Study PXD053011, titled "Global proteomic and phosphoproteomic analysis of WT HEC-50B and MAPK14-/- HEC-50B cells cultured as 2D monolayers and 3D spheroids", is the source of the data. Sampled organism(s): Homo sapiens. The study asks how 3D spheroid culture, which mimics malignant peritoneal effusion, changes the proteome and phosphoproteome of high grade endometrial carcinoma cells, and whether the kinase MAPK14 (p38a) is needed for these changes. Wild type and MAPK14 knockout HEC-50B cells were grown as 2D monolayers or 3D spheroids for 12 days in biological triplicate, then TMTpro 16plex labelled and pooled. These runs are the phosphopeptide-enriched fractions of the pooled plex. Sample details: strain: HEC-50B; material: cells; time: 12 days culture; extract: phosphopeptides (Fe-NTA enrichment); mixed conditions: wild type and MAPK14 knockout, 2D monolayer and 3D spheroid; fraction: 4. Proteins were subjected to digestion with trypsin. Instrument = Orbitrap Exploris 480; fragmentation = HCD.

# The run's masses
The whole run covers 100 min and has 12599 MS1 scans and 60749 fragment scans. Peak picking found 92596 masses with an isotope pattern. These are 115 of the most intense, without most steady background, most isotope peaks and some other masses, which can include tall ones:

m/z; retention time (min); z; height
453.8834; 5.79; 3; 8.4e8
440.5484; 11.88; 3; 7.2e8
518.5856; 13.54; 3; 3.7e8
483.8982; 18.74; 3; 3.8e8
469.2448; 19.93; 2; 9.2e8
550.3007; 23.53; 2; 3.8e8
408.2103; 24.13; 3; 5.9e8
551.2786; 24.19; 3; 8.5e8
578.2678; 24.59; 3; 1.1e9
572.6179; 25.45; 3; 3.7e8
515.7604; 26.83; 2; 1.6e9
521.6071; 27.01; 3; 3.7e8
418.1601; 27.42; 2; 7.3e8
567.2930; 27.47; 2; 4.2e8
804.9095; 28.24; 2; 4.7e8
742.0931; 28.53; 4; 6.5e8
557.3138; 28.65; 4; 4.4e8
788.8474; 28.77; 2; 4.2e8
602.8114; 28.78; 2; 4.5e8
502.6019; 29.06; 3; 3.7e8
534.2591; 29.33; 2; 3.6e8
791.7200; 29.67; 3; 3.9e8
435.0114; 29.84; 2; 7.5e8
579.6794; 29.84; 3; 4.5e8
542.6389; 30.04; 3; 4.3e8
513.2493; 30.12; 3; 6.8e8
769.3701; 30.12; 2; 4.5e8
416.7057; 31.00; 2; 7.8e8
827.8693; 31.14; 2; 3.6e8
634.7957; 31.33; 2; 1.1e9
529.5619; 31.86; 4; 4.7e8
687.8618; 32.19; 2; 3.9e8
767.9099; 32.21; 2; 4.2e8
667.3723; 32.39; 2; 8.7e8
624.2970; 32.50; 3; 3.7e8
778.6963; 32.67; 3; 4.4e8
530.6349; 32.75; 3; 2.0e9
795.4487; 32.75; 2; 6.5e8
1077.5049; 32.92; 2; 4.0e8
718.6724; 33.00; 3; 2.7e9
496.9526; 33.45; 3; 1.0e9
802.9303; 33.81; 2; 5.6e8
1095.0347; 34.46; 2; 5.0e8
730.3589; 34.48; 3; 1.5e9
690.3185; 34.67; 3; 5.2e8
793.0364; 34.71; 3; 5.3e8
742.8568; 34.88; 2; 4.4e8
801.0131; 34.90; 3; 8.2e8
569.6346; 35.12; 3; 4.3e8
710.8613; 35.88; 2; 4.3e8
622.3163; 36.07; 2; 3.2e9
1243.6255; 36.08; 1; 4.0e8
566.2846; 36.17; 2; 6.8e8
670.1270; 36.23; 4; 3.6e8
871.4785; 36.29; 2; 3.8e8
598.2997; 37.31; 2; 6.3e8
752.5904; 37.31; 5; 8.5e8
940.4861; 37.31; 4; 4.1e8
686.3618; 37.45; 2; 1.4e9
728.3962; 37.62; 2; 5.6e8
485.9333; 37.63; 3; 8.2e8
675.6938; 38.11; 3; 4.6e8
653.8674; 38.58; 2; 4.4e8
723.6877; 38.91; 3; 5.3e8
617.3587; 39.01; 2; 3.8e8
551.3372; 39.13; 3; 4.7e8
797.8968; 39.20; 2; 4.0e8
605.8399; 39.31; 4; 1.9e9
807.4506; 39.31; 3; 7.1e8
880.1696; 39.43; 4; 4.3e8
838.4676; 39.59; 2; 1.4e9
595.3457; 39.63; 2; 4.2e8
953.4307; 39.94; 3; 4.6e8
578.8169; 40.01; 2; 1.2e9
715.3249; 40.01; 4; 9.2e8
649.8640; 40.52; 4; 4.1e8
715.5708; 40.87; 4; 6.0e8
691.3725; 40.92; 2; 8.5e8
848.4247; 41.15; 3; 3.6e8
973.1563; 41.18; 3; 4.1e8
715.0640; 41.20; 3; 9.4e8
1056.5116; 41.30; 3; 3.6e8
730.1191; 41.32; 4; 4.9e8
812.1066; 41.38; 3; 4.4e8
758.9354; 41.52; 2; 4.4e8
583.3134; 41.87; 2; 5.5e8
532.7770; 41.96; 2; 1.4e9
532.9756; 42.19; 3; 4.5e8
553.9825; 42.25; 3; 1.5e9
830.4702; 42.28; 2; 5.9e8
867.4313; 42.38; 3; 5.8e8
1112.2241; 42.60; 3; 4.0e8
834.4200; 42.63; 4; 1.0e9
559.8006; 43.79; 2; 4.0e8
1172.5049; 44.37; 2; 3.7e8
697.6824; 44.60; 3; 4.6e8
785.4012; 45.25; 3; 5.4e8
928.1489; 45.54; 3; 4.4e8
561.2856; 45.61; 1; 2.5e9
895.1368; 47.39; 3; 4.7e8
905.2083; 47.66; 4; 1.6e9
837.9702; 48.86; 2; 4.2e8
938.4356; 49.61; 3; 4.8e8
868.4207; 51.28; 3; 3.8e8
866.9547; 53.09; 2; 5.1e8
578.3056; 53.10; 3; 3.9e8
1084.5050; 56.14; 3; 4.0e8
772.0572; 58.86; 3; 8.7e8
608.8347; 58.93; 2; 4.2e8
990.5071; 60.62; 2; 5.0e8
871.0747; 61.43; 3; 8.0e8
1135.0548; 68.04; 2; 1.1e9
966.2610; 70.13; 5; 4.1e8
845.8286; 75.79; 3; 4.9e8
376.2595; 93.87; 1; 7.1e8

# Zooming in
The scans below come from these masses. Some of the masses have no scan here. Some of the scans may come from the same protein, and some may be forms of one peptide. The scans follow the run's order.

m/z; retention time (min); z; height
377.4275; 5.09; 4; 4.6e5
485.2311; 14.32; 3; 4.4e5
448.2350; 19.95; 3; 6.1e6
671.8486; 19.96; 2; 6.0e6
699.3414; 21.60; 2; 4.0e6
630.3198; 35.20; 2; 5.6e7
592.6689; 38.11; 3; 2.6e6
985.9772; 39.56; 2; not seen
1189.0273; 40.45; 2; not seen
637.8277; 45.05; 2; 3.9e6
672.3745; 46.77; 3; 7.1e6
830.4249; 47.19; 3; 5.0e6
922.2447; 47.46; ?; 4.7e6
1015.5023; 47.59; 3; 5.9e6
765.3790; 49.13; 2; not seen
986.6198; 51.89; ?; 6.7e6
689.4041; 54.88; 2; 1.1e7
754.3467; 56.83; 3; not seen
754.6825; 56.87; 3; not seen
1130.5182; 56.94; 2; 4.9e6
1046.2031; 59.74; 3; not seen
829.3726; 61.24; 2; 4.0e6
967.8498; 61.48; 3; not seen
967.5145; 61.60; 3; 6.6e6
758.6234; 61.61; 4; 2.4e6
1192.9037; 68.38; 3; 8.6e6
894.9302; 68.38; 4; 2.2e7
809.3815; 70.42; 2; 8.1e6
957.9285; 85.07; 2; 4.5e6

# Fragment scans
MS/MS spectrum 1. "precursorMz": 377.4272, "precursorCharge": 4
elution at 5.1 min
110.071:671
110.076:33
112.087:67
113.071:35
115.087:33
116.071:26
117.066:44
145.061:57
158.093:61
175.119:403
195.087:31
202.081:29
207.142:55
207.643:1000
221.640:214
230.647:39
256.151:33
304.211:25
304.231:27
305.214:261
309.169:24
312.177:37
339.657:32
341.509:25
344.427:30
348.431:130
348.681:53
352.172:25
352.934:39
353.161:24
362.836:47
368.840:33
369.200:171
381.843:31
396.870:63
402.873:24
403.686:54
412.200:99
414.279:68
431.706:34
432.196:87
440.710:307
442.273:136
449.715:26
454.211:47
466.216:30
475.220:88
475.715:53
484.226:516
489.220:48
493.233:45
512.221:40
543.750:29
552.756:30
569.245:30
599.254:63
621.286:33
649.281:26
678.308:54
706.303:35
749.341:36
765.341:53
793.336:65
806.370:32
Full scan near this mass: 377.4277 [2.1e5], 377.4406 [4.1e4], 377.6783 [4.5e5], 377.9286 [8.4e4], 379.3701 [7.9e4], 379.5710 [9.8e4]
Fragment matches: 110.071 (immonium H) | 112.087 (immonium R-NH3) | 117.066 (int SG-CO) | 145.061 (int SG) | 158.093 (y(1)-NH3) | 175.119 (y(1)) | 195.087 (int GH) | 202.081 (int SGG) | 221.640 (b(1)++) | 256.151 (b(2)-H2O++) | 305.214 (whole tag) | 312.177 (y(2)) | 352.172 (y(3)-NH3) | 352.934 (p-H3PO4++++) | 369.200 (y(3)) | 412.200 (y(8)-H3PO4++) | 414.279 (a(1)) | 440.710 (y(9)-H3PO4++) | 442.273 (b(1)) | 466.216 (y(4)-H2O) | 484.226 (y(4))
Sequence: [TMTpro]-HSGGGS[Phospho]RDGHR (confidence 70%); alternatively [TMTpro]-HS[Phospho]GGGSRDGHR (confidence 30%)
The site of the modification is ambiguous.
Source protein: CLK4-associating serine/arginine rich protein (CLASRP, Q8N2M8)

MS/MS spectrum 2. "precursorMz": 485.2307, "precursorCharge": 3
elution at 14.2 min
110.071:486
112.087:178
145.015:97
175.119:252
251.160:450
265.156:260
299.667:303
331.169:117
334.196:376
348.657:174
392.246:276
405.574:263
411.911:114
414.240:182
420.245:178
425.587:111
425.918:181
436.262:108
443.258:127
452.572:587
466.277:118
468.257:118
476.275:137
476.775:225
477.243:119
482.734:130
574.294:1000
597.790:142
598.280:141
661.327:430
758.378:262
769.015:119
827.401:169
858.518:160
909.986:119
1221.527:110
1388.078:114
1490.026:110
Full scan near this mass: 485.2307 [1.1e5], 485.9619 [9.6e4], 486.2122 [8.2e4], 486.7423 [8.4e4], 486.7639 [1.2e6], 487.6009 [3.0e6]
Fragment matches: 110.071 (immonium H) | 112.087 (immonium R-NH3) | 175.119 (y(1)) | 265.156 (b(2)++) | 299.667 (b(3)-H3PO4++) | 331.169 (y(6)++) | 348.657 (b(3)++) | 392.246 (b(1)) | 452.572 (p-H3PO4+++) | 477.243 (y(4)) | 482.734 (y(9)-H3PO4++) | 574.294 (y(5)) | 661.327 (y(6)) | 758.378 (y(7)) | 827.401 (y(8)-H3PO4)
Sequence: [TMTpro]-SHS[Phospho]PSPSQSR (confidence 99%)
Source protein: CLK4-associating serine/arginine rich protein (CLASRP, Q8N2M8)

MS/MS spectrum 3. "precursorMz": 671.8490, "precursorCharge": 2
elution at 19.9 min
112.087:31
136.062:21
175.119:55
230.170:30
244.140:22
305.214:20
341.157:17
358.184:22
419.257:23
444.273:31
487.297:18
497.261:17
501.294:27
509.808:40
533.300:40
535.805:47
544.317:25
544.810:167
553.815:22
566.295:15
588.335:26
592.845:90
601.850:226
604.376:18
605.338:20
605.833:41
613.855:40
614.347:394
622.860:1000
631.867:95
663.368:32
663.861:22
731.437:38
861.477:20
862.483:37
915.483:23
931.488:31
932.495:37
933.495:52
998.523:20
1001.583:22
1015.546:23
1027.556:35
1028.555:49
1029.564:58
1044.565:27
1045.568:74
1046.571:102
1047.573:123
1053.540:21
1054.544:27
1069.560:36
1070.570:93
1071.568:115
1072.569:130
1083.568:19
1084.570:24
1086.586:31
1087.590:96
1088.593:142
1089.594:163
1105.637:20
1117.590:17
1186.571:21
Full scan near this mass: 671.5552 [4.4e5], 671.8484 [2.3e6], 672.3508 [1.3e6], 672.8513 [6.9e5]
Fragment matches: 112.087 (immonium R-NH3) | 175.119 (y(1)) | 244.140 (y(2)-H3PO4) | 305.214 (whole tag) | 358.184 (y(3)-H3PO4) | 419.257 (b(1)) | 444.273 (b(5)++) | 501.294 (b(6)++) | 533.300 (b(2)) | 535.805 (b(7)-H3PO4++) | 604.376 (a(3)) | 622.860 (p-H3PO4++) | 731.437 (b(4)) | 1001.583 (b(6))
Sequence: [TMTpro]-NNVVRNS[Phospho]R (confidence 99%)
Source protein: Partitioning defective 6 homolog beta (PARD6B, Q9BYG5)

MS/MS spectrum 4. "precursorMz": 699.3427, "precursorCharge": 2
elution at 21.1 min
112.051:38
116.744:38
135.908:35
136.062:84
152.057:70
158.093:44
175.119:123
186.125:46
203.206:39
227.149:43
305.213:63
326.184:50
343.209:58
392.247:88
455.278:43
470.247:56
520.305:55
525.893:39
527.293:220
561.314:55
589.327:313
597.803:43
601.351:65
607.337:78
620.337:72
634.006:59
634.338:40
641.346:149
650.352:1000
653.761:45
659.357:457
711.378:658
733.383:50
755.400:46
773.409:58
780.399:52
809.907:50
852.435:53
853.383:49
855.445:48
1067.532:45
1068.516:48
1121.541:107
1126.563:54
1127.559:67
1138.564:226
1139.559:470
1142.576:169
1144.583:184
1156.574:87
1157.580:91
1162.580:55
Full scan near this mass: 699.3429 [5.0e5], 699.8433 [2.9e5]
Fragment matches: 158.093 (y(1)-NH3) | 175.119 (y(1)) | 305.213 (whole tag) | 326.184 (y(3)-NH3) | 343.209 (y(3)) | 392.247 (b(1)) | 520.305 (b(2)) | 527.293 (y(5)) | 589.327 (b(3)-H3PO4) | 650.352 (p-H3PO4++) | 711.378 (y(7)) | 773.409 (b(5)-H3PO4) | 780.399 (y(8)-H3PO4) | 853.383 (b(5)-H2O)
Sequence: [TMTpro]-SQS[Phospho]PSPSPAR (confidence 95%)
Source protein: CLK4-associating serine/arginine rich protein (CLASRP, Q8N2M8)

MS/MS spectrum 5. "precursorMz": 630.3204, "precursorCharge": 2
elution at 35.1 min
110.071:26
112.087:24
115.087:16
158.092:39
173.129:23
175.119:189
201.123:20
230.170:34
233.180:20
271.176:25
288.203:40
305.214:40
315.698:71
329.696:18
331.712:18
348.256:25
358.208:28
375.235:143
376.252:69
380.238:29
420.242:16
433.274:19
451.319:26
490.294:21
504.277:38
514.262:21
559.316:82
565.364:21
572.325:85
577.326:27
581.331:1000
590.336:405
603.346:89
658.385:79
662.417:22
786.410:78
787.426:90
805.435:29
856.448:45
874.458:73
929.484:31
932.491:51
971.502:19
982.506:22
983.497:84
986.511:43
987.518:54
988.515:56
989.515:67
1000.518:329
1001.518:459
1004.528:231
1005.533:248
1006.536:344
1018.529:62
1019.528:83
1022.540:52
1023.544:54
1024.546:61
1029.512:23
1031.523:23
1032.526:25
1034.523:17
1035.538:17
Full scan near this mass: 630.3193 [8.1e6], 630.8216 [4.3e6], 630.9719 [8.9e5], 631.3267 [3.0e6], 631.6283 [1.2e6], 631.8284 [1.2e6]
Fragment matches: 112.087 (immonium R-NH3) | 158.092 (y(1)-NH3) | 175.119 (y(1)) | 271.176 (y(2)-NH3) | 288.203 (y(2)) | 305.214 (whole tag) | 348.256 (a(1)) | 358.208 (y(3)-NH3) | 375.235 (y(3)) | 376.252 (b(1)) | 433.274 (b(2)) | 490.294 (b(3)) | 504.277 (y(4)) | 559.316 (b(4)-H3PO4) | 581.331 (p-H3PO4++) | 603.346 (y(5)) | 658.385 (b(5)-H3PO4) | 786.410 (y(8)-H3PO4) | 787.426 (b(6)-H3PO4) | 874.458 (b(7)-H3PO4)
Sequence: [TMTpro]-AGGS[Phospho]VESLR (confidence 99%)
Source protein: SAM and SH3 domain-containing protein 1 (SASH1, O94885)

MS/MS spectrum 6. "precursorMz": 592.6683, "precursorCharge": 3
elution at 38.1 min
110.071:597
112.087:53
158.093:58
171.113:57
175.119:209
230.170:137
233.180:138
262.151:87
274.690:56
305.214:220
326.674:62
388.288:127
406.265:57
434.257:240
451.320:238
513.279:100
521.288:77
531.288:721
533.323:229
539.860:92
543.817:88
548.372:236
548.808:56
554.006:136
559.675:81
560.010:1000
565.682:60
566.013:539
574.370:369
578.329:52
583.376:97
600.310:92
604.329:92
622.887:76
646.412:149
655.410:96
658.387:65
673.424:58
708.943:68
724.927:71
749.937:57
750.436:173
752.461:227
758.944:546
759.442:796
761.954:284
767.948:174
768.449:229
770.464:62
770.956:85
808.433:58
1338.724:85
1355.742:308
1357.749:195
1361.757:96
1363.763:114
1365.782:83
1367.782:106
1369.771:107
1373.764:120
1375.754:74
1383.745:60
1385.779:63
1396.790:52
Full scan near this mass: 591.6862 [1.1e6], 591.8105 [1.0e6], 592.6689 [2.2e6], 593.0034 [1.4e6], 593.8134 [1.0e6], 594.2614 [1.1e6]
Fragment matches: 112.087 (immonium R-NH3) | 158.093 (y(1)-NH3) | 175.119 (y(1)) | 262.151 (y(2)) | 305.214 (whole tag) | 406.265 (a(1)) | 434.257 (b(1)) | 513.279 (y(5)-H2O) | 531.288 (y(5)) | 533.323 (b(2)) | 539.860 (b(4)++) | 560.010 (p-H3PO4+++) | 574.370 (b(5)-H3PO4++) | 600.310 (y(6)-H3PO4) | 646.412 (b(3)) | 673.424 (b(7)-H3PO4++) | 708.943 (b(8)-H3PO4++) | 752.461 (b(9)-H3PO4++)
Sequence: [TMTpro]-EVIK[TMTpro]S[Phospho]PTASR (confidence 99%)
Source protein: SAM and SH3 domain-containing protein 1 (SASH1, O94885)

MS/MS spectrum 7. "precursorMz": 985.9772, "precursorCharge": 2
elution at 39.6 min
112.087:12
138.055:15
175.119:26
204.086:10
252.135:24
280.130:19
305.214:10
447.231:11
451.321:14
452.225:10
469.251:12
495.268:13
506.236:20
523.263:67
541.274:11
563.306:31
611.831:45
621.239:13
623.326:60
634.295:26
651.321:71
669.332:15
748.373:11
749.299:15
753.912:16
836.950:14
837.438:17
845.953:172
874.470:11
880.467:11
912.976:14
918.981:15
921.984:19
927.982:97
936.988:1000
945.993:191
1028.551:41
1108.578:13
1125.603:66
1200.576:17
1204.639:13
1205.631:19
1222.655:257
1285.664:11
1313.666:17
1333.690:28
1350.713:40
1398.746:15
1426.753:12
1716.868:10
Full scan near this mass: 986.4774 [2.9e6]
Fragment matches: 112.087 (immonium R-NH3) | 175.119 (y(1)) | 252.135 (int PPG) | 280.130 (b(3)-H3PO4) | 447.231 (y(4)) | 469.251 (int PSRQ) | 523.263 (b(5)-H3PO4) | 563.306 (y(12)++) | 611.831 (y(13)++) | 621.239 (b(5)) | 651.321 (b(6)-H3PO4) | 748.373 (b(7)-H3PO4) | 749.299 (b(6)) | 753.912 (y(15)++) | 836.950 (y(17)-H2O++) | 837.438 (y(17)-NH3++) | 845.953 (y(17)++) | 874.470 (y(9)) | 880.467 (y(18)-H3PO4++) | 936.988 (p-H3PO4++) | 1028.551 (y(11)) | 1108.578 (y(12)-NH3) | 1125.603 (y(12)) | 1200.576 (b(13)-H3PO4) | 1204.639 (y(13)-H2O) | 1205.631 (y(13)-NH3) | 1222.655 (y(13)) | 1313.666 (b(14)-H3PO4) | 1333.690 (y(14)-NH3) | 1350.713 (y(14)) | 1426.753 (b(15)-H3PO4)
Sequence: [Acetyl]-AS[Phospho]PSRQPPPGGSGLLQGSR (confidence 95%)
Source protein: LysM and putative peptidoglycan-binding domain-containing protein 1 (LYSMD1, Q96S90)

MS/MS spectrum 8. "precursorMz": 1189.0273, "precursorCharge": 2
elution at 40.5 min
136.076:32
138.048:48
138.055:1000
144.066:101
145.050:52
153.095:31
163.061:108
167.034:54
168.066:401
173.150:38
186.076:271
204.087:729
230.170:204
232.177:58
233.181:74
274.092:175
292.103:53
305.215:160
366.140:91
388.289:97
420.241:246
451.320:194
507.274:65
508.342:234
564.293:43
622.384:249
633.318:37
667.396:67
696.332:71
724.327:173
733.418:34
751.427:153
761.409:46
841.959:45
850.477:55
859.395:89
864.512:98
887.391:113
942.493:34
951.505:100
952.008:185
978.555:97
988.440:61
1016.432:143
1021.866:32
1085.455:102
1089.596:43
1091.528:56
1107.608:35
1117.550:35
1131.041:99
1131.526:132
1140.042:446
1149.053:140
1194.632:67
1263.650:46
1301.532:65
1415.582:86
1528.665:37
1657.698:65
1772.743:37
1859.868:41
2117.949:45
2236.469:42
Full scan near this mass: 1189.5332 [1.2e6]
Fragment matches: 136.076 (immonium Y) | 305.215 (whole tag) | 420.241 (b(1)) | 451.320 (y(1)) | 507.274 (b(2)) | 508.342 (y(2)) | 564.293 (b(3)) | 622.384 (y(3)) | 696.332 (a(4)) | 724.327 (b(4)) | 733.418 (y(4)-H2O) | 751.427 (y(4)) | 859.395 (a(5)) | 864.512 (y(5)) | 887.391 (b(5)) | 978.555 (y(6)) | 988.440 (a(6)) | 1016.432 (b(6)) | 1085.455 (b(7)-H3PO4) | 1089.596 (y(7)-H2O) | 1107.608 (y(7)) | 1140.042 (p-H3PO4++) | 1194.632 (y(8)) | 1263.650 (y(9)-H3PO4) | 1301.532 (b(9)-H3PO4) | 1415.582 (b(10)-H3PO4) | 1528.665 (b(11)-H3PO4) | 1657.698 (b(12)-H3PO4)
Sequence: [TMTpro]-DSGC[Carbamidomethyl]YES[Phospho]SENLENGK[TMTpro] (confidence 95%)
Source protein: SAM and SH3 domain-containing protein 1 (SASH1, O94885)

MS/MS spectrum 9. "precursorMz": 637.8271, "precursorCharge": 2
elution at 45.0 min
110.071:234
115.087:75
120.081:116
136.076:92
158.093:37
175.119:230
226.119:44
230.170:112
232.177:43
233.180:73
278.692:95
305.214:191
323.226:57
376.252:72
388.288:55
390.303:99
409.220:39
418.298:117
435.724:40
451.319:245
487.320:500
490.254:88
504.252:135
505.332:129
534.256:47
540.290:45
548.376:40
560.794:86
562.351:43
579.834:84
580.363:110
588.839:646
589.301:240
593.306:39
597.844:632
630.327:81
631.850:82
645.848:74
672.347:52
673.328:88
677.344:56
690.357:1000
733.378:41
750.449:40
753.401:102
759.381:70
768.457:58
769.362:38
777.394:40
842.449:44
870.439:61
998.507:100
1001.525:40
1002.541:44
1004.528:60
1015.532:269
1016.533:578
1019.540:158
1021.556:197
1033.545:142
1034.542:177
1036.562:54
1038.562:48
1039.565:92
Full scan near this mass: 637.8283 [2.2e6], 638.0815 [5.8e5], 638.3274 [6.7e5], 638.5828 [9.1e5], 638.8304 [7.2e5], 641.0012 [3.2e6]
Fragment matches: 136.076 (immonium Y) | 158.093 (y(1)-NH3) | 175.119 (y(1)) | 305.214 (whole tag) | 390.303 (a(1)) | 409.220 (y(3)) | 418.298 (b(1)) | 487.320 (b(2)-H3PO4) | 588.839 (p-H3PO4++) | 593.306 (y(5)) | 672.347 (y(6)-H2O) | 673.328 (y(6)-NH3) | 690.357 (y(6)) | 759.381 (y(7)-H3PO4) | 768.457 (b(5)-H3PO4)
Sequence: [TMTpro]-IS[Phospho]PPSYAR (confidence 99%)
Source protein: CLK4-associating serine/arginine rich protein (CLASRP, Q8N2M8)

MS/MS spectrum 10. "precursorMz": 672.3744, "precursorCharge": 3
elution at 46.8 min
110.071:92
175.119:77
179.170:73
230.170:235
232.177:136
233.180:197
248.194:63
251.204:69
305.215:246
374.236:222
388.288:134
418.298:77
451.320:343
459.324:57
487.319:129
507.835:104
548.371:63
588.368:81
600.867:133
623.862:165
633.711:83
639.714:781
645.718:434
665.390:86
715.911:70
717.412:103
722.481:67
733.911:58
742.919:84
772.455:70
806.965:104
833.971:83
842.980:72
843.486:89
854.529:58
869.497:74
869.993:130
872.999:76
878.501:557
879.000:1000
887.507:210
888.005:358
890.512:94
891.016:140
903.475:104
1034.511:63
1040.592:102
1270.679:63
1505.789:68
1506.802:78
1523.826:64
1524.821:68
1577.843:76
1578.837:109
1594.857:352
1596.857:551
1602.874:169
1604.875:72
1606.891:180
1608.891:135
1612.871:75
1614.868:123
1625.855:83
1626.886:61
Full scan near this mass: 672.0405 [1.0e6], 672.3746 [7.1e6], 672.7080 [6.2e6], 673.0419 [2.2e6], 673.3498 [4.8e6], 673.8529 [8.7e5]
Fragment matches: 305.215 (whole tag) | 451.320 (y(1)) | 487.319 (b(2)-H3PO4) | 507.835 (y(3)++) | 588.368 (b(3)-H3PO4) | 600.867 (y(5)++) | 639.714 (p-H3PO4+++) | 665.390 (y(6)++) | 715.911 (y(7)++) | 717.412 (b(4)-H3PO4) | 733.911 (b(8)-H3PO4++) | 772.455 (y(8)++) | 903.475 (b(6)-H3PO4) | 1034.511 (b(7)-H3PO4)
Sequence: [TMTpro]-S[Phospho]LTEGEMK[TMTpro]K[TMTpro] (confidence 99%)
Source protein: SAM and SH3 domain-containing protein 1 (SASH1, O94885)

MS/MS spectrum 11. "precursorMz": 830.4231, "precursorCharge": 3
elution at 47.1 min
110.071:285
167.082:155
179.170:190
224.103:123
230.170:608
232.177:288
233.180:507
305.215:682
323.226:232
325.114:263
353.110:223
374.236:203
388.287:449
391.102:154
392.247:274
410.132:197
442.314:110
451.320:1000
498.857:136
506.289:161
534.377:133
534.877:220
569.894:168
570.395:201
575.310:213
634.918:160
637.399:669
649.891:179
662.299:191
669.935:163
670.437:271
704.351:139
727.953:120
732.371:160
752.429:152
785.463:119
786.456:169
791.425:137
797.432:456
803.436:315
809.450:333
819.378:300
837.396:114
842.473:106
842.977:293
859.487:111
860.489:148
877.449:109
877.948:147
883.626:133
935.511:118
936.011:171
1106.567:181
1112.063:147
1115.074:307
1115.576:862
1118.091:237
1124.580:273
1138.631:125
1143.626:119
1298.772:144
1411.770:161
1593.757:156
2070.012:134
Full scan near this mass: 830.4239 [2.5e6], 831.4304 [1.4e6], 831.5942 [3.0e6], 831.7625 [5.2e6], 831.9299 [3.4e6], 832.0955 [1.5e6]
Fragment matches: 305.215 (whole tag) | 392.247 (b(1)) | 451.320 (y(1)) | 506.289 (b(2)) | 575.310 (b(3)-H3PO4) | 637.399 (y(2)) | 649.891 (y(6)++) | 704.351 (b(4)-H3PO4) | 752.429 (y(3)) | 786.456 (y(9)++) | 797.432 (p-H3PO4+++) | 809.450 (y(4)) | 819.378 (b(5)-H3PO4) | 877.449 (b(12)-H3PO4++) | 877.948 (b(12)-H3PO4++ 13C) | 1298.772 (y(6))
Sequence: [TMTpro]-SNS[Phospho]EDSSVGK[TMTpro]GDWK[TMTpro] at M+1 (confidence 90%)
Source protein: SAM and SH3 domain-containing protein 1 (SASH1, O94885)

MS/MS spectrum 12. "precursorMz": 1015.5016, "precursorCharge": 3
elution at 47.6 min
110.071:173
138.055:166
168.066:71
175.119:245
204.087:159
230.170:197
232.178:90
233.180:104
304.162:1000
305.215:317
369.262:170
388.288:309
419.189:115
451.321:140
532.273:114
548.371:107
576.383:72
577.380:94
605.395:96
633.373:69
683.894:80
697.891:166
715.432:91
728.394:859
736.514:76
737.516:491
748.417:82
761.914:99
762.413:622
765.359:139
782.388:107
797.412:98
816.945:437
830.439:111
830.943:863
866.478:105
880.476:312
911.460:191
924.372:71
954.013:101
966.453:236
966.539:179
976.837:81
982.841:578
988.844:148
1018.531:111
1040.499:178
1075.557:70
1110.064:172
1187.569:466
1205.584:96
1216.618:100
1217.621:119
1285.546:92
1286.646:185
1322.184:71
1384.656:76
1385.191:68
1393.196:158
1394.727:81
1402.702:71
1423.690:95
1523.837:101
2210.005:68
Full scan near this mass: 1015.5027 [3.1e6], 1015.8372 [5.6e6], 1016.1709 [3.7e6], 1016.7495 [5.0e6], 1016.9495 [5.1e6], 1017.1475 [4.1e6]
Fragment matches: 110.071 (immonium H) | 175.119 (y(1)) | 304.162 (y(2)) | 305.215 (whole tag) | 369.262 (b(1)++) | 419.189 (y(3)) | 532.273 (y(4)) | 633.373 (b(7)++) | 697.891 (b(8)++) | 728.394 (y(6)) | 737.516 (b(1)) | 762.413 (b(9)++) | 797.412 (y(7)-H3PO4) | 830.943 (b(10)++) | 880.476 (b(11)++) | 911.460 (y(8)-H3PO4) | 954.013 (b(12)++) | 982.841 (p-H3PO4+++) | 1018.531 (b(13)++) | 1040.499 (y(9)-H3PO4) | 1075.557 (b(14)++) | 1110.064 (b(15)-H3PO4++) | 1187.569 (y(10)-H3PO4) | 1285.546 (y(10)) | 1286.646 (y(11)-H3PO4) | 1322.184 (b(19)-H3PO4++) | 1423.690 (y(12)-H3PO4) | 2210.005 (y(20)-H3PO4)
Sequence: [TMTpro]-K[TMTpro]PSTEGGEEHVFENS[Phospho]PVLDER (confidence 99%)
Source protein: SAM and SH3 domain-containing protein 1 (SASH1, O94885)

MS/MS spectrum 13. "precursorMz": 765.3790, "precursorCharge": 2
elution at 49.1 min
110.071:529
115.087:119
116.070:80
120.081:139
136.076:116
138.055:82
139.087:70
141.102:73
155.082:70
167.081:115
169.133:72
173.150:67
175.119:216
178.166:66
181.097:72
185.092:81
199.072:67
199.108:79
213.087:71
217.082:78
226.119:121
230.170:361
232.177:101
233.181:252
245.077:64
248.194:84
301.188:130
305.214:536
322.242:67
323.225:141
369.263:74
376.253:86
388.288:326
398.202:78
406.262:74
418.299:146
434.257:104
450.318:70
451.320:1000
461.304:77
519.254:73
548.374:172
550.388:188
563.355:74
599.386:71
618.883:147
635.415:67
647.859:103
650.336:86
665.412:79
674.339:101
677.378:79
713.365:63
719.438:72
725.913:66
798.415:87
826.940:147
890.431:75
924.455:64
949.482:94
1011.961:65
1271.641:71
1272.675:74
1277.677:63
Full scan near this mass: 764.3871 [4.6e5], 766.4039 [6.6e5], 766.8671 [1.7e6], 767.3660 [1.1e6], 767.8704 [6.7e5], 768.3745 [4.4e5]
Fragment matches: -
Sequence: not identified

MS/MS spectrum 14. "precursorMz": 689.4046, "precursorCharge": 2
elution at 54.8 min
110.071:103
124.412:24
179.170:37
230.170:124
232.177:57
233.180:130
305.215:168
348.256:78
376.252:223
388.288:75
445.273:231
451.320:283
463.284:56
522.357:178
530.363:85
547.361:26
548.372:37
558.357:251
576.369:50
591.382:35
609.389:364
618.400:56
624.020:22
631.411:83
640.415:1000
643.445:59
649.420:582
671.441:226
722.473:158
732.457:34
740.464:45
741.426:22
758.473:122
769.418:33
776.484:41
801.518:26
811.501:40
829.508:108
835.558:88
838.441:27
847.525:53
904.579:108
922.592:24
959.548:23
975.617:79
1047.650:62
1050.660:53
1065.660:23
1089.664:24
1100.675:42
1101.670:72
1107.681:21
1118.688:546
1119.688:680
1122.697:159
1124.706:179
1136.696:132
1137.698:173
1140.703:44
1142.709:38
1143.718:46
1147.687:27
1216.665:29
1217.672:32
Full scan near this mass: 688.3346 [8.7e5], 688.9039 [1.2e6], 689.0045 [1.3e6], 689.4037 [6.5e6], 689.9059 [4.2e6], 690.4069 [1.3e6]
Fragment matches: 305.215 (whole tag) | 348.256 (a(1)) | 376.252 (b(1)) | 445.273 (b(2)-H3PO4) | 451.320 (y(1)) | 522.357 (y(2)) | 558.357 (b(3)-H3PO4) | 591.382 (y(3)-H2O) | 609.389 (y(3)) | 640.415 (p-H3PO4++) | 671.441 (b(4)-H3PO4) | 722.473 (y(4)) | 741.426 (a(4)) | 758.473 (b(5)-H3PO4) | 769.418 (b(4)) | 829.508 (b(6)-H3PO4) | 835.558 (y(5)) | 838.441 (b(5)-H2O) | 904.579 (y(6)-H3PO4)
Sequence: [TMTpro]-AS[Phospho]LLSAK[TMTpro] (confidence 98%)
Source protein: SAM and SH3 domain-containing protein 1 (SASH1, O94885)

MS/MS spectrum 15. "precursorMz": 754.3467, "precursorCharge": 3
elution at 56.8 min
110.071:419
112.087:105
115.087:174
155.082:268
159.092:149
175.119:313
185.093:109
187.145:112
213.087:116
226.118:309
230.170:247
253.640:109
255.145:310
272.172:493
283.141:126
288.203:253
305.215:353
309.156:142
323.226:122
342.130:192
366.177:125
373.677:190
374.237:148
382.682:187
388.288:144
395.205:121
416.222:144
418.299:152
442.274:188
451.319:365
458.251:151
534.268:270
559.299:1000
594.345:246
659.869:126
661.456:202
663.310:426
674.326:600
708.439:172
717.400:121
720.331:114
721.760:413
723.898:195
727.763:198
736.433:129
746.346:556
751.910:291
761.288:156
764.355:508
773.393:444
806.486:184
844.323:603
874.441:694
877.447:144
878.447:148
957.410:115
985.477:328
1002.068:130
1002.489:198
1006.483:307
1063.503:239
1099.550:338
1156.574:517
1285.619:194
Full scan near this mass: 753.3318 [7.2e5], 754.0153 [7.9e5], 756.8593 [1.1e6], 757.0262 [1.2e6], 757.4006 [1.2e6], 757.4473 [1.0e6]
Fragment matches: 112.087 (immonium R-NH3) | 155.082 (int GP) | 159.092 (immonium W) | 175.119 (y(1)) | 226.118 (int PQ) | 255.145 (y(2)-NH3) | 272.172 (y(2)) | 283.141 (int GPQ) | 305.215 (whole tag) | 458.251 (y(3)) | 534.268 (b(2)-H3PO4) | 559.299 (y(4)) | 663.310 (b(3)-H3PO4) | 674.326 (y(5)) | 761.288 (b(3)) | 764.355 (b(4)-H3PO4) | 773.393 (y(6)) | 844.323 (b(4)-H2O) | 874.441 (y(7)) | 877.447 (b(5)-H3PO4) | 878.447 (b(5)-H3PO4 13C) | 957.410 (b(5)-H2O) | 985.477 (y(8)-NH3) | 1006.483 (b(6)-H3PO4) | 1063.503 (b(7)-H3PO4) | 1099.550 (y(9)) | 1156.574 (y(10)) | 1285.619 (y(11))
Sequence: [TMTpro]-S[Phospho]C[Carbamidomethyl]ETLEGPQTVDTWPR at M+1 (confidence 99%)
Source protein: SAM and SH3 domain-containing protein 1 (SASH1, O94885)

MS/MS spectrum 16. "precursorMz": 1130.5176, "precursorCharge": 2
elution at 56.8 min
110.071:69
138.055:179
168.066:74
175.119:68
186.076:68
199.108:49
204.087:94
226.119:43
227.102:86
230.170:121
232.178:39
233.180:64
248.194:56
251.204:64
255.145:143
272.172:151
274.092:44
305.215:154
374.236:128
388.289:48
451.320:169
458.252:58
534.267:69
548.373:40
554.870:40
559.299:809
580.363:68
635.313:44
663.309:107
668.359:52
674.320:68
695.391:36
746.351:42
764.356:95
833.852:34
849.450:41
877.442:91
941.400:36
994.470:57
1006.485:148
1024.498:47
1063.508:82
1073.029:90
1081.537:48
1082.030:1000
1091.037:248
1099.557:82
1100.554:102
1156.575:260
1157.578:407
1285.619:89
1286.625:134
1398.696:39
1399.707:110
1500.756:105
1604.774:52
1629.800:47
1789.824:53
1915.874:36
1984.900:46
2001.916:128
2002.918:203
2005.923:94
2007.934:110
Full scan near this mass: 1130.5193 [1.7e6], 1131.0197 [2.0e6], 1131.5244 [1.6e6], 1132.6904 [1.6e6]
Fragment matches: 175.119 (y(1)) | 255.145 (y(2)-NH3) | 272.172 (y(2)) | 305.215 (whole tag) | 458.252 (y(3)) | 534.267 (b(2)-H3PO4) | 559.299 (y(4)) | 663.309 (b(3)-H3PO4) | 674.320 (y(5)) | 764.356 (b(4)-H3PO4) | 877.442 (b(5)-H3PO4) | 1006.485 (b(6)-H3PO4) | 1063.508 (b(7)-H3PO4) | 1081.537 (p-H3PO4++) | 1099.557 (y(9)) | 1100.554 (y(9) 13C) | 1156.575 (y(10)) | 1285.619 (y(11)) | 1286.625 (y(11) 13C) | 1398.696 (y(12))
Sequence: [TMTpro]-S[Phospho]C[Carbamidomethyl]ETLEGPQTVDTWPR (confidence 99%)
Source protein: SAM and SH3 domain-containing protein 1 (SASH1, O94885)

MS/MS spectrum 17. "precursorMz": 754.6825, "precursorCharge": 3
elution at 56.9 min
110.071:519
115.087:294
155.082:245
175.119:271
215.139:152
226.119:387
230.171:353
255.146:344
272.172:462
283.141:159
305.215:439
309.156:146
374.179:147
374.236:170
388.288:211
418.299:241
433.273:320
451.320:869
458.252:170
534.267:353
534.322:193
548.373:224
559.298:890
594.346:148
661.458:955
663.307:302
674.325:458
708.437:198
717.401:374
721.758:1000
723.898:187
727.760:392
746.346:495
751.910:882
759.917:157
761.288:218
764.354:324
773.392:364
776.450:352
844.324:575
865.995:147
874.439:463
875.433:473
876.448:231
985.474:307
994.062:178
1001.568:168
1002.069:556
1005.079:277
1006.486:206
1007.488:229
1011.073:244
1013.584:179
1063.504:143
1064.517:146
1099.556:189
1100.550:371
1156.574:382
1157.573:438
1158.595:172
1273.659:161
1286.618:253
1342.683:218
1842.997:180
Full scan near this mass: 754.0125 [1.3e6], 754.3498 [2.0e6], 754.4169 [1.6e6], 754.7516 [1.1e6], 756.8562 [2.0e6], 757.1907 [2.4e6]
Fragment matches: 175.119 (y(1)) | 255.146 (y(2)-NH3) | 272.172 (y(2)) | 283.141 (int GPQ) | 305.215 (whole tag) | 458.252 (y(3)) | 534.267 (b(2)-H3PO4) | 559.298 (y(4)) | 663.307 (b(3)-H3PO4) | 674.325 (y(5)) | 761.288 (b(3)) | 764.354 (b(4)-H3PO4) | 773.392 (y(6)) | 844.324 (b(4)-H2O) | 874.439 (y(7)) | 985.474 (y(8)-NH3) | 1006.486 (b(6)-H3PO4) | 1007.488 (b(6)-H3PO4 13C) | 1063.504 (b(7)-H3PO4) | 1099.556 (y(9)) | 1100.550 (y(9) 13C) | 1156.574 (y(10)) | 1157.573 (y(10) 13C)
Sequence: [TMTpro]-S[Phospho]C[Carbamidomethyl]ETLEGPQTVDTWPR at M+2 (confidence 99%)
Source protein: SAM and SH3 domain-containing protein 1 (SASH1, O94885)

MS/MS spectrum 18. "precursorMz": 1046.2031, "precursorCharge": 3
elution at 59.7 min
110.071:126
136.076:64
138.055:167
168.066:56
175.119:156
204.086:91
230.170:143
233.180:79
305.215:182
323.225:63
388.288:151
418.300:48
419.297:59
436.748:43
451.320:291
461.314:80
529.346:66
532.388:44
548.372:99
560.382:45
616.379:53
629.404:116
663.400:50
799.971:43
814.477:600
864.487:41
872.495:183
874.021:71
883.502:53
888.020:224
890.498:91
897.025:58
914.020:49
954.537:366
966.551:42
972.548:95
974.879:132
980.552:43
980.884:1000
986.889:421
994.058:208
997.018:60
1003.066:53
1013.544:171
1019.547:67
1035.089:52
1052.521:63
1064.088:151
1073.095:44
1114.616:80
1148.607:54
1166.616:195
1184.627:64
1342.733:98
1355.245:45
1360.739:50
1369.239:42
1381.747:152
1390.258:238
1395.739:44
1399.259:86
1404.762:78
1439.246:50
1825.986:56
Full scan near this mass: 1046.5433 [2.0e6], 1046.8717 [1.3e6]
Fragment matches: 175.119 (y(1)) | 305.215 (whole tag) | 436.748 (b(5)-H3PO4++) | 461.314 (b(1)) | 529.346 (y(4)) | 532.388 (a(2)) | 560.382 (b(2)) | 616.379 (y(5)) | 629.404 (b(3)-H3PO4) | 799.971 (y(12)-H3PO4++) | 814.477 (y(7)) | 864.487 (y(13)-H3PO4++) | 872.495 (b(5)-H3PO4) | 883.502 (y(8)-H3PO4) | 888.020 (b(10)-H3PO4++) | 914.020 (y(14)-H3PO4++) | 954.537 (y(9)-H3PO4) | 994.058 (b(12)-H3PO4++) | 1013.544 (p-H3PO4+++) | 1035.089 (y(16)-H3PO4++) | 1052.521 (y(9)) | 1114.616 (b(7)-H3PO4) | 1166.616 (y(11)-H3PO4) | 1342.733 (b(9)-H3PO4)
Sequence: [TMTpro]-RVS[Phospho]QDLEVEK[TMTpro]PDAS[Phospho]PTSLQLR (confidence 98%)
Source protein: SAM and SH3 domain-containing protein 1 (SASH1, O94885)

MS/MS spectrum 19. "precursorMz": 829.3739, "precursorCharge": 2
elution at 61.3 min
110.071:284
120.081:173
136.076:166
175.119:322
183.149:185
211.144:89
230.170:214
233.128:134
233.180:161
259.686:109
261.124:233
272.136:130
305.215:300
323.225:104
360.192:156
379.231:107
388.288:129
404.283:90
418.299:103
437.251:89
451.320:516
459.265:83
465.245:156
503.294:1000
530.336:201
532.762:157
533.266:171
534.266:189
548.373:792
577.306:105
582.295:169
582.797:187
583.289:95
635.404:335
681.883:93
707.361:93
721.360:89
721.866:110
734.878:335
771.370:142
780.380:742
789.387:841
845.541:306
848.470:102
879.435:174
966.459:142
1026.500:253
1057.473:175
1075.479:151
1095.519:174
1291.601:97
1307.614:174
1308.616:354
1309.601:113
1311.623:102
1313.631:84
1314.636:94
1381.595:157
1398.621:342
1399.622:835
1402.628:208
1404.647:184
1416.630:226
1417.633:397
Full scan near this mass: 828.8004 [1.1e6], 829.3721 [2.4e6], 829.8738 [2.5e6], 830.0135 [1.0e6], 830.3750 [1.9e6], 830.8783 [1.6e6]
Fragment matches: 120.081 (immonium F) | 175.119 (y(1)) | 272.136 (y(2)-NH3) | 305.215 (whole tag) | 437.251 (a(1)) | 465.245 (b(1)) | 503.294 (y(4)) | 534.266 (b(2)-H3PO4) | 780.380 (p-H3PO4++) | 879.435 (y(8)) | 1026.500 (y(9)) | 1057.473 (b(7)-H3PO4) | 1095.519 (y(10)-H3PO4)
Sequence: [TMTpro]-C[Carbamidomethyl]S[Phospho]FGGFDLTNR (confidence 99%)
Source protein: SAM and SH3 domain-containing protein 1 (SASH1, O94885)

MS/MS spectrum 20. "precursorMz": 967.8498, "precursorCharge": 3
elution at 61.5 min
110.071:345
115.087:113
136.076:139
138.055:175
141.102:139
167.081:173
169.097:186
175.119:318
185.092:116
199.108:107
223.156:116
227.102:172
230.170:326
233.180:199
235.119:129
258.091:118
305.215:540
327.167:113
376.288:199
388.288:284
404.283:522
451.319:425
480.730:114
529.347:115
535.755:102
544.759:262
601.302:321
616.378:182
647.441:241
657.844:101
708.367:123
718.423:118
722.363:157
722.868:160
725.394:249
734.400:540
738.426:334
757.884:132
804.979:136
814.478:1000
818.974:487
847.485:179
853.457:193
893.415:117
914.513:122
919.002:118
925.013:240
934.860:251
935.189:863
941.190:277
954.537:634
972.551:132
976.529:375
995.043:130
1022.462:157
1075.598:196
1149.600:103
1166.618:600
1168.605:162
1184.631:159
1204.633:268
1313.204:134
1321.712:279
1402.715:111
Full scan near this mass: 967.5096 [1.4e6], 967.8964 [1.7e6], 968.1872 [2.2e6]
Fragment matches: 175.119 (y(1)) | 305.215 (whole tag) | 376.288 (a(1)) | 404.283 (b(1)) | 529.347 (y(4)) | 616.378 (y(5)) | 734.400 (b(4)) | 814.478 (y(7)) | 818.974 (b(9)++) | 847.485 (b(5)) | 925.013 (b(11)++) | 934.860 (p-H3PO4+++) | 935.189 (p-H3PO4+++ 13C) | 954.537 (y(9)-H3PO4) | 976.529 (b(6)) | 995.043 (b(13)-H3PO4++) | 1075.598 (b(7)) | 1166.618 (y(11)-H3PO4) | 1204.633 (b(8))
Sequence: [TMTpro]-VSQDLEVEK[TMTpro]PDAS[Phospho]PTSLQLR at M+1 (confidence 99%)
Source protein: SAM and SH3 domain-containing protein 1 (SASH1, O94885)

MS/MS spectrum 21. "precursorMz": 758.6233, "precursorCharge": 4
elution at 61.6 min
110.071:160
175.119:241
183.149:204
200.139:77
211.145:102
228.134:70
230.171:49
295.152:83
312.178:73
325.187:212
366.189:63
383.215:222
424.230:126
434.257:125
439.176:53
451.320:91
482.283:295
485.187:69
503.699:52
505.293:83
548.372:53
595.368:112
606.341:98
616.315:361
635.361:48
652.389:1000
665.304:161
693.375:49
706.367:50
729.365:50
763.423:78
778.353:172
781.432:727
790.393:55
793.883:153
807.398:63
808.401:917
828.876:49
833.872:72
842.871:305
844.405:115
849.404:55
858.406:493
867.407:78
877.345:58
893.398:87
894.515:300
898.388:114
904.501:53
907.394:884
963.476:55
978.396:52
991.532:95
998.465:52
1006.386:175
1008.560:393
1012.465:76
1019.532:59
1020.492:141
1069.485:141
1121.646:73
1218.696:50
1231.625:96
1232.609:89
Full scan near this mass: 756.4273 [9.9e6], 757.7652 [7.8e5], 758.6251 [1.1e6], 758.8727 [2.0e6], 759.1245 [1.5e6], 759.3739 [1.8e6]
Fragment matches: 110.071 (immonium H) | 175.119 (y(1)) | 183.149 (int PL-CO) | 200.139 (int LN-CO) | 211.145 (int PL) | 228.134 (int LN) | 295.152 (y(2)-NH3) | 312.178 (y(2)) | 325.187 (int PLN) | 366.189 (y(3)-NH3) | 383.215 (y(3)) | 434.257 (b(1)) | 482.283 (y(4)) | 485.187 (int PEEE) | 505.293 (b(2)) | 595.368 (y(5)) | 606.341 (b(3)) | 616.315 (b(9)-H3PO4++) | 635.361 (y(6)-NH3) | 652.389 (y(6)) | 665.304 (b(9)++) | 693.375 (b(4)) | 729.365 (b(11)-H3PO4++) | 763.423 (y(7)-H2O) | 778.353 (b(11)++) | 781.432 (y(7)) | 790.393 (b(5)-H2O) | 793.883 (b(12)-H3PO4++) | 808.401 (b(5)) | 833.872 (b(12)-H2O++) | 842.871 (b(12)++) | 858.406 (b(13)-H3PO4++) | 894.515 (y(8)) | 898.388 (b(13)-H2O++) | 907.394 (b(13)++) | 963.476 (b(15)-H3PO4++) | 991.532 (y(9)-NH3) | 1008.560 (y(9)) | 1012.465 (b(15)++) | 1020.492 (y(17)++) | 1069.485 (b(16)++) | 1121.646 (y(10)) | 1218.696 (y(11)) | 1231.625 (b(9)-H3PO4)
Sequence: [TMTpro]-EATSDPSRT[Phospho]PEEEPLNLEGLVAHR (confidence 70%); alternatively [TMTpro]-EATSDPS[Phospho]RTPEEEPLNLEGLVAHR (confidence 30%)
The site of the modification is ambiguous.
Source protein: Tensin-1 (TNS1, Q9HBL0)

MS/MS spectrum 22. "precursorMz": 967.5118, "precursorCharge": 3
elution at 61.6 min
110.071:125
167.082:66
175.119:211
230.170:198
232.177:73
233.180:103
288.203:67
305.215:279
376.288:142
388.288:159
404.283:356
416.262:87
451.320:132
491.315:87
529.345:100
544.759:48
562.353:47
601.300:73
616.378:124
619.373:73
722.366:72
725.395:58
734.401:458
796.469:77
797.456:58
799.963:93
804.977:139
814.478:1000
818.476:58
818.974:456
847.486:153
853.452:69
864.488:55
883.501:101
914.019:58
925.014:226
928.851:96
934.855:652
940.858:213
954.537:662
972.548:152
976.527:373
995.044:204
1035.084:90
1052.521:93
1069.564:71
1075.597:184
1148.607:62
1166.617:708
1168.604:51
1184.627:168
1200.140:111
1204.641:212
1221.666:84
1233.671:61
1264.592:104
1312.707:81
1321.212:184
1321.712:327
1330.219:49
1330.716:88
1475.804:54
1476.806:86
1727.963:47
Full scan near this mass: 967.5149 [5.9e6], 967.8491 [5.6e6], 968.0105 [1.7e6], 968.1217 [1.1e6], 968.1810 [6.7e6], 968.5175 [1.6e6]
Compared with scan 18, the neutral mass is about 236.07 Da lighter. The peaks in common include scan 18's y(1), y(4), y(5), y(7) and y(9).
Fragment matches: 175.119 (y(1)) | 288.203 (y(2)) | 305.215 (whole tag) | 376.288 (a(1)) | 404.283 (b(1)) | 416.262 (y(3)) | 491.315 (b(2)) | 529.345 (y(4)) | 562.353 (int EK[TMTpro]) | 616.378 (y(5)) | 619.373 (b(3)) | 734.401 (b(4)) | 796.469 (y(7)-H2O) | 797.456 (y(7)-NH3) | 799.963 (y(12)-H3PO4++) | 814.478 (y(7)) | 818.974 (b(9)++) | 847.486 (b(5)) | 864.488 (y(13)-H3PO4++) | 883.501 (y(8)-H3PO4) | 914.019 (y(14)-H3PO4++) | 925.014 (b(11)++) | 934.855 (p-H3PO4+++) | 954.537 (y(9)-H3PO4) | 976.527 (b(6)) | 995.044 (b(13)-H3PO4++) | 1035.084 (y(16)-H3PO4++) | 1052.521 (y(9)) | 1069.564 (y(10)-H3PO4) | 1075.597 (b(7)) | 1166.617 (y(11)-H3PO4) | 1200.140 (y(19)-H3PO4++) | 1204.641 (b(8)) | 1264.592 (y(11)) | 1727.963 (y(13)-H3PO4)
Sequence: [TMTpro]-VSQDLEVEK[TMTpro]PDAS[Phospho]PTSLQLR (confidence 99%)
Source protein: SAM and SH3 domain-containing protein 1 (SASH1, O94885)

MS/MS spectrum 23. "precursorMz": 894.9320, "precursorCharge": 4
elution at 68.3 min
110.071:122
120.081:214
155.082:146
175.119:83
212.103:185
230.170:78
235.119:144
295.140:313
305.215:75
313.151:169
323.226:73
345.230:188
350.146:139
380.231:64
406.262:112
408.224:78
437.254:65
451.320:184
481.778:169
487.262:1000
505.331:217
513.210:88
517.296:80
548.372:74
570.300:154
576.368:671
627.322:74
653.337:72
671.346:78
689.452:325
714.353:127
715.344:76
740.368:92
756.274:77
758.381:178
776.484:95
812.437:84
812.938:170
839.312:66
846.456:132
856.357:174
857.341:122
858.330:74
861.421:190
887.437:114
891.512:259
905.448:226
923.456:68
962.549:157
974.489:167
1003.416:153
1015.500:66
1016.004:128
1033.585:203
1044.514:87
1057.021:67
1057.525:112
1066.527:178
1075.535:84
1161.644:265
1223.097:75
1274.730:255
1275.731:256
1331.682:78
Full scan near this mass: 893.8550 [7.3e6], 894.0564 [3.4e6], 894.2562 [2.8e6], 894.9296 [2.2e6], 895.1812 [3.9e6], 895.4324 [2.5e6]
Fragment matches: 110.071 (immonium H) | 120.081 (immonium F) | 155.082 (int PG) | 175.119 (y(1)) | 212.103 (int PGG) | 235.119 (int PH) | 305.215 (whole tag) | 313.151 (int TPGG) | 350.146 (int PHD) | 406.262 (b(1)) | 487.262 (y(5)) | 505.331 (b(2)) | 513.210 (int PHDY) | 548.372 (a(3)) | 570.300 (y(6)-H3PO4) | 576.368 (b(3)) | 671.346 (y(7)-H3PO4) | 689.452 (b(4)) | 758.381 (y(8)-H3PO4) | 776.484 (b(5)) | 812.437 (b(13)++) | 856.357 (y(8)) | 891.512 (b(6)) | 905.448 (y(9)-H3PO4) | 962.549 (b(7)) | 1003.416 (y(9)) | 1015.500 (b(16)-H2O++) | 1016.004 (b(16)-NH3++) | 1033.585 (b(8)) | 1066.527 (b(17)-NH3++) | 1161.644 (b(9)) | 1274.730 (b(10)) | 1275.731 (b(10) 13C)
Sequence: [TMTpro]-TVAISDAAQLPHDYC[Carbamidomethyl]TTPGGTLFSTT[Phospho]PGGTR (confidence 98%)
Source protein: Eukaryotic translation initiation factor 4E-binding protein 2 (EIF4EBP2, Q13542)

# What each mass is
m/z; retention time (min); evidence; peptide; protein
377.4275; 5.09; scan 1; [TMTpro]-HSGGGS[Phospho]RDGHR (site uncertain); CLASRP
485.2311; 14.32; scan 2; [TMTpro]-SHS[Phospho]PSPSQSR; CLASRP
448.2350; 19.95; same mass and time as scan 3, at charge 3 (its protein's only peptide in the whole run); [TMTpro]-NNVVRNS[Phospho]R; PARD6B (rests on one peptide)
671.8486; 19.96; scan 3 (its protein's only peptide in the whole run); [TMTpro]-NNVVRNS[Phospho]R; PARD6B (rests on one peptide)
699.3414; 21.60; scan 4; [TMTpro]-SQS[Phospho]PSPSPAR; CLASRP
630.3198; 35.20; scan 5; [TMTpro]-AGGS[Phospho]VESLR; SASH1
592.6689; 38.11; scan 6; [TMTpro]-EVIK[TMTpro]S[Phospho]PTASR; SASH1
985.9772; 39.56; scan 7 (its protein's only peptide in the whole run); [Acetyl]-AS[Phospho]PSRQPPPGGSGLLQGSR; LYSMD1 (rests on one peptide)
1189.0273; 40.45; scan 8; [TMTpro]-DSGC[Carbamidomethyl]YES[Phospho]SENLENGK[TMTpro]; SASH1
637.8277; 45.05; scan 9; [TMTpro]-IS[Phospho]PPSYAR; CLASRP
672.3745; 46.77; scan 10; [TMTpro]-S[Phospho]LTEGEMK[TMTpro]K[TMTpro]; SASH1
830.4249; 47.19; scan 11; [TMTpro]-SNS[Phospho]EDSSVGK[TMTpro]GDWK[TMTpro] at M+1; SASH1
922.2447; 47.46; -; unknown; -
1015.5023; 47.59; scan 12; [TMTpro]-K[TMTpro]PSTEGGEEHVFENS[Phospho]PVLDER; SASH1
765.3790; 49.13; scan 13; unknown; -
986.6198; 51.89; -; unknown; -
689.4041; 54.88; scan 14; [TMTpro]-AS[Phospho]LLSAK[TMTpro]; SASH1
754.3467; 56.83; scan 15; [TMTpro]-S[Phospho]C[Carbamidomethyl]ETLEGPQTVDTWPR at M+1; SASH1
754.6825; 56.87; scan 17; [TMTpro]-S[Phospho]C[Carbamidomethyl]ETLEGPQTVDTWPR at M+2; SASH1
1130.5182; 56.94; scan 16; [TMTpro]-S[Phospho]C[Carbamidomethyl]ETLEGPQTVDTWPR; SASH1
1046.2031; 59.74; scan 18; [TMTpro]-RVS[Phospho]QDLEVEK[TMTpro]PDAS[Phospho]PTSLQLR; SASH1
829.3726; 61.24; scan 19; [TMTpro]-C[Carbamidomethyl]S[Phospho]FGGFDLTNR; SASH1
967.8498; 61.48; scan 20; [TMTpro]-VSQDLEVEK[TMTpro]PDAS[Phospho]PTSLQLR at M+1; SASH1
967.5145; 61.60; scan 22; [TMTpro]-VSQDLEVEK[TMTpro]PDAS[Phospho]PTSLQLR; SASH1
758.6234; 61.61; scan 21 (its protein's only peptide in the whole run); [TMTpro]-EATSDPSRT[Phospho]PEEEPLNLEGLVAHR (site uncertain); TNS1 (rests on one peptide)
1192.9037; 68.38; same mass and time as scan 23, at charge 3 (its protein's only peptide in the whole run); [TMTpro]-TVAISDAAQLPHDYC[Carbamidomethyl]TTPGGTLFSTT[Phospho]PGGTR; EIF4EBP2 (rests on one peptide)
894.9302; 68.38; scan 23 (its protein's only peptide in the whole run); [TMTpro]-TVAISDAAQLPHDYC[Carbamidomethyl]TTPGGTLFSTT[Phospho]PGGTR; EIF4EBP2 (rests on one peptide)
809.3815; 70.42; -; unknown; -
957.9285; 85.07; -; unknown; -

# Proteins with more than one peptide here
- Scans 1, 2, 4 and 9: 4 peptides of CLK4-associating serine/arginine rich protein (CLASRP, Q8N2M8). These scans cover residues 284-291, 442-452, 513-522 and 529-538 of its 674 residues.
- Scans 5, 6, 8, 10, 11, 12, 14, 15, 16, 17, 18, 19, 20 and 22: 11 peptides of SAM and SH3 domain-containing protein 1 (SASH1, O94885). These scans cover residues 88-108, 135-148, 283-303, 387-395, 406-416, 438-447, 504-512, 724-738, 742-748 and 821-836 of its 1247 residues.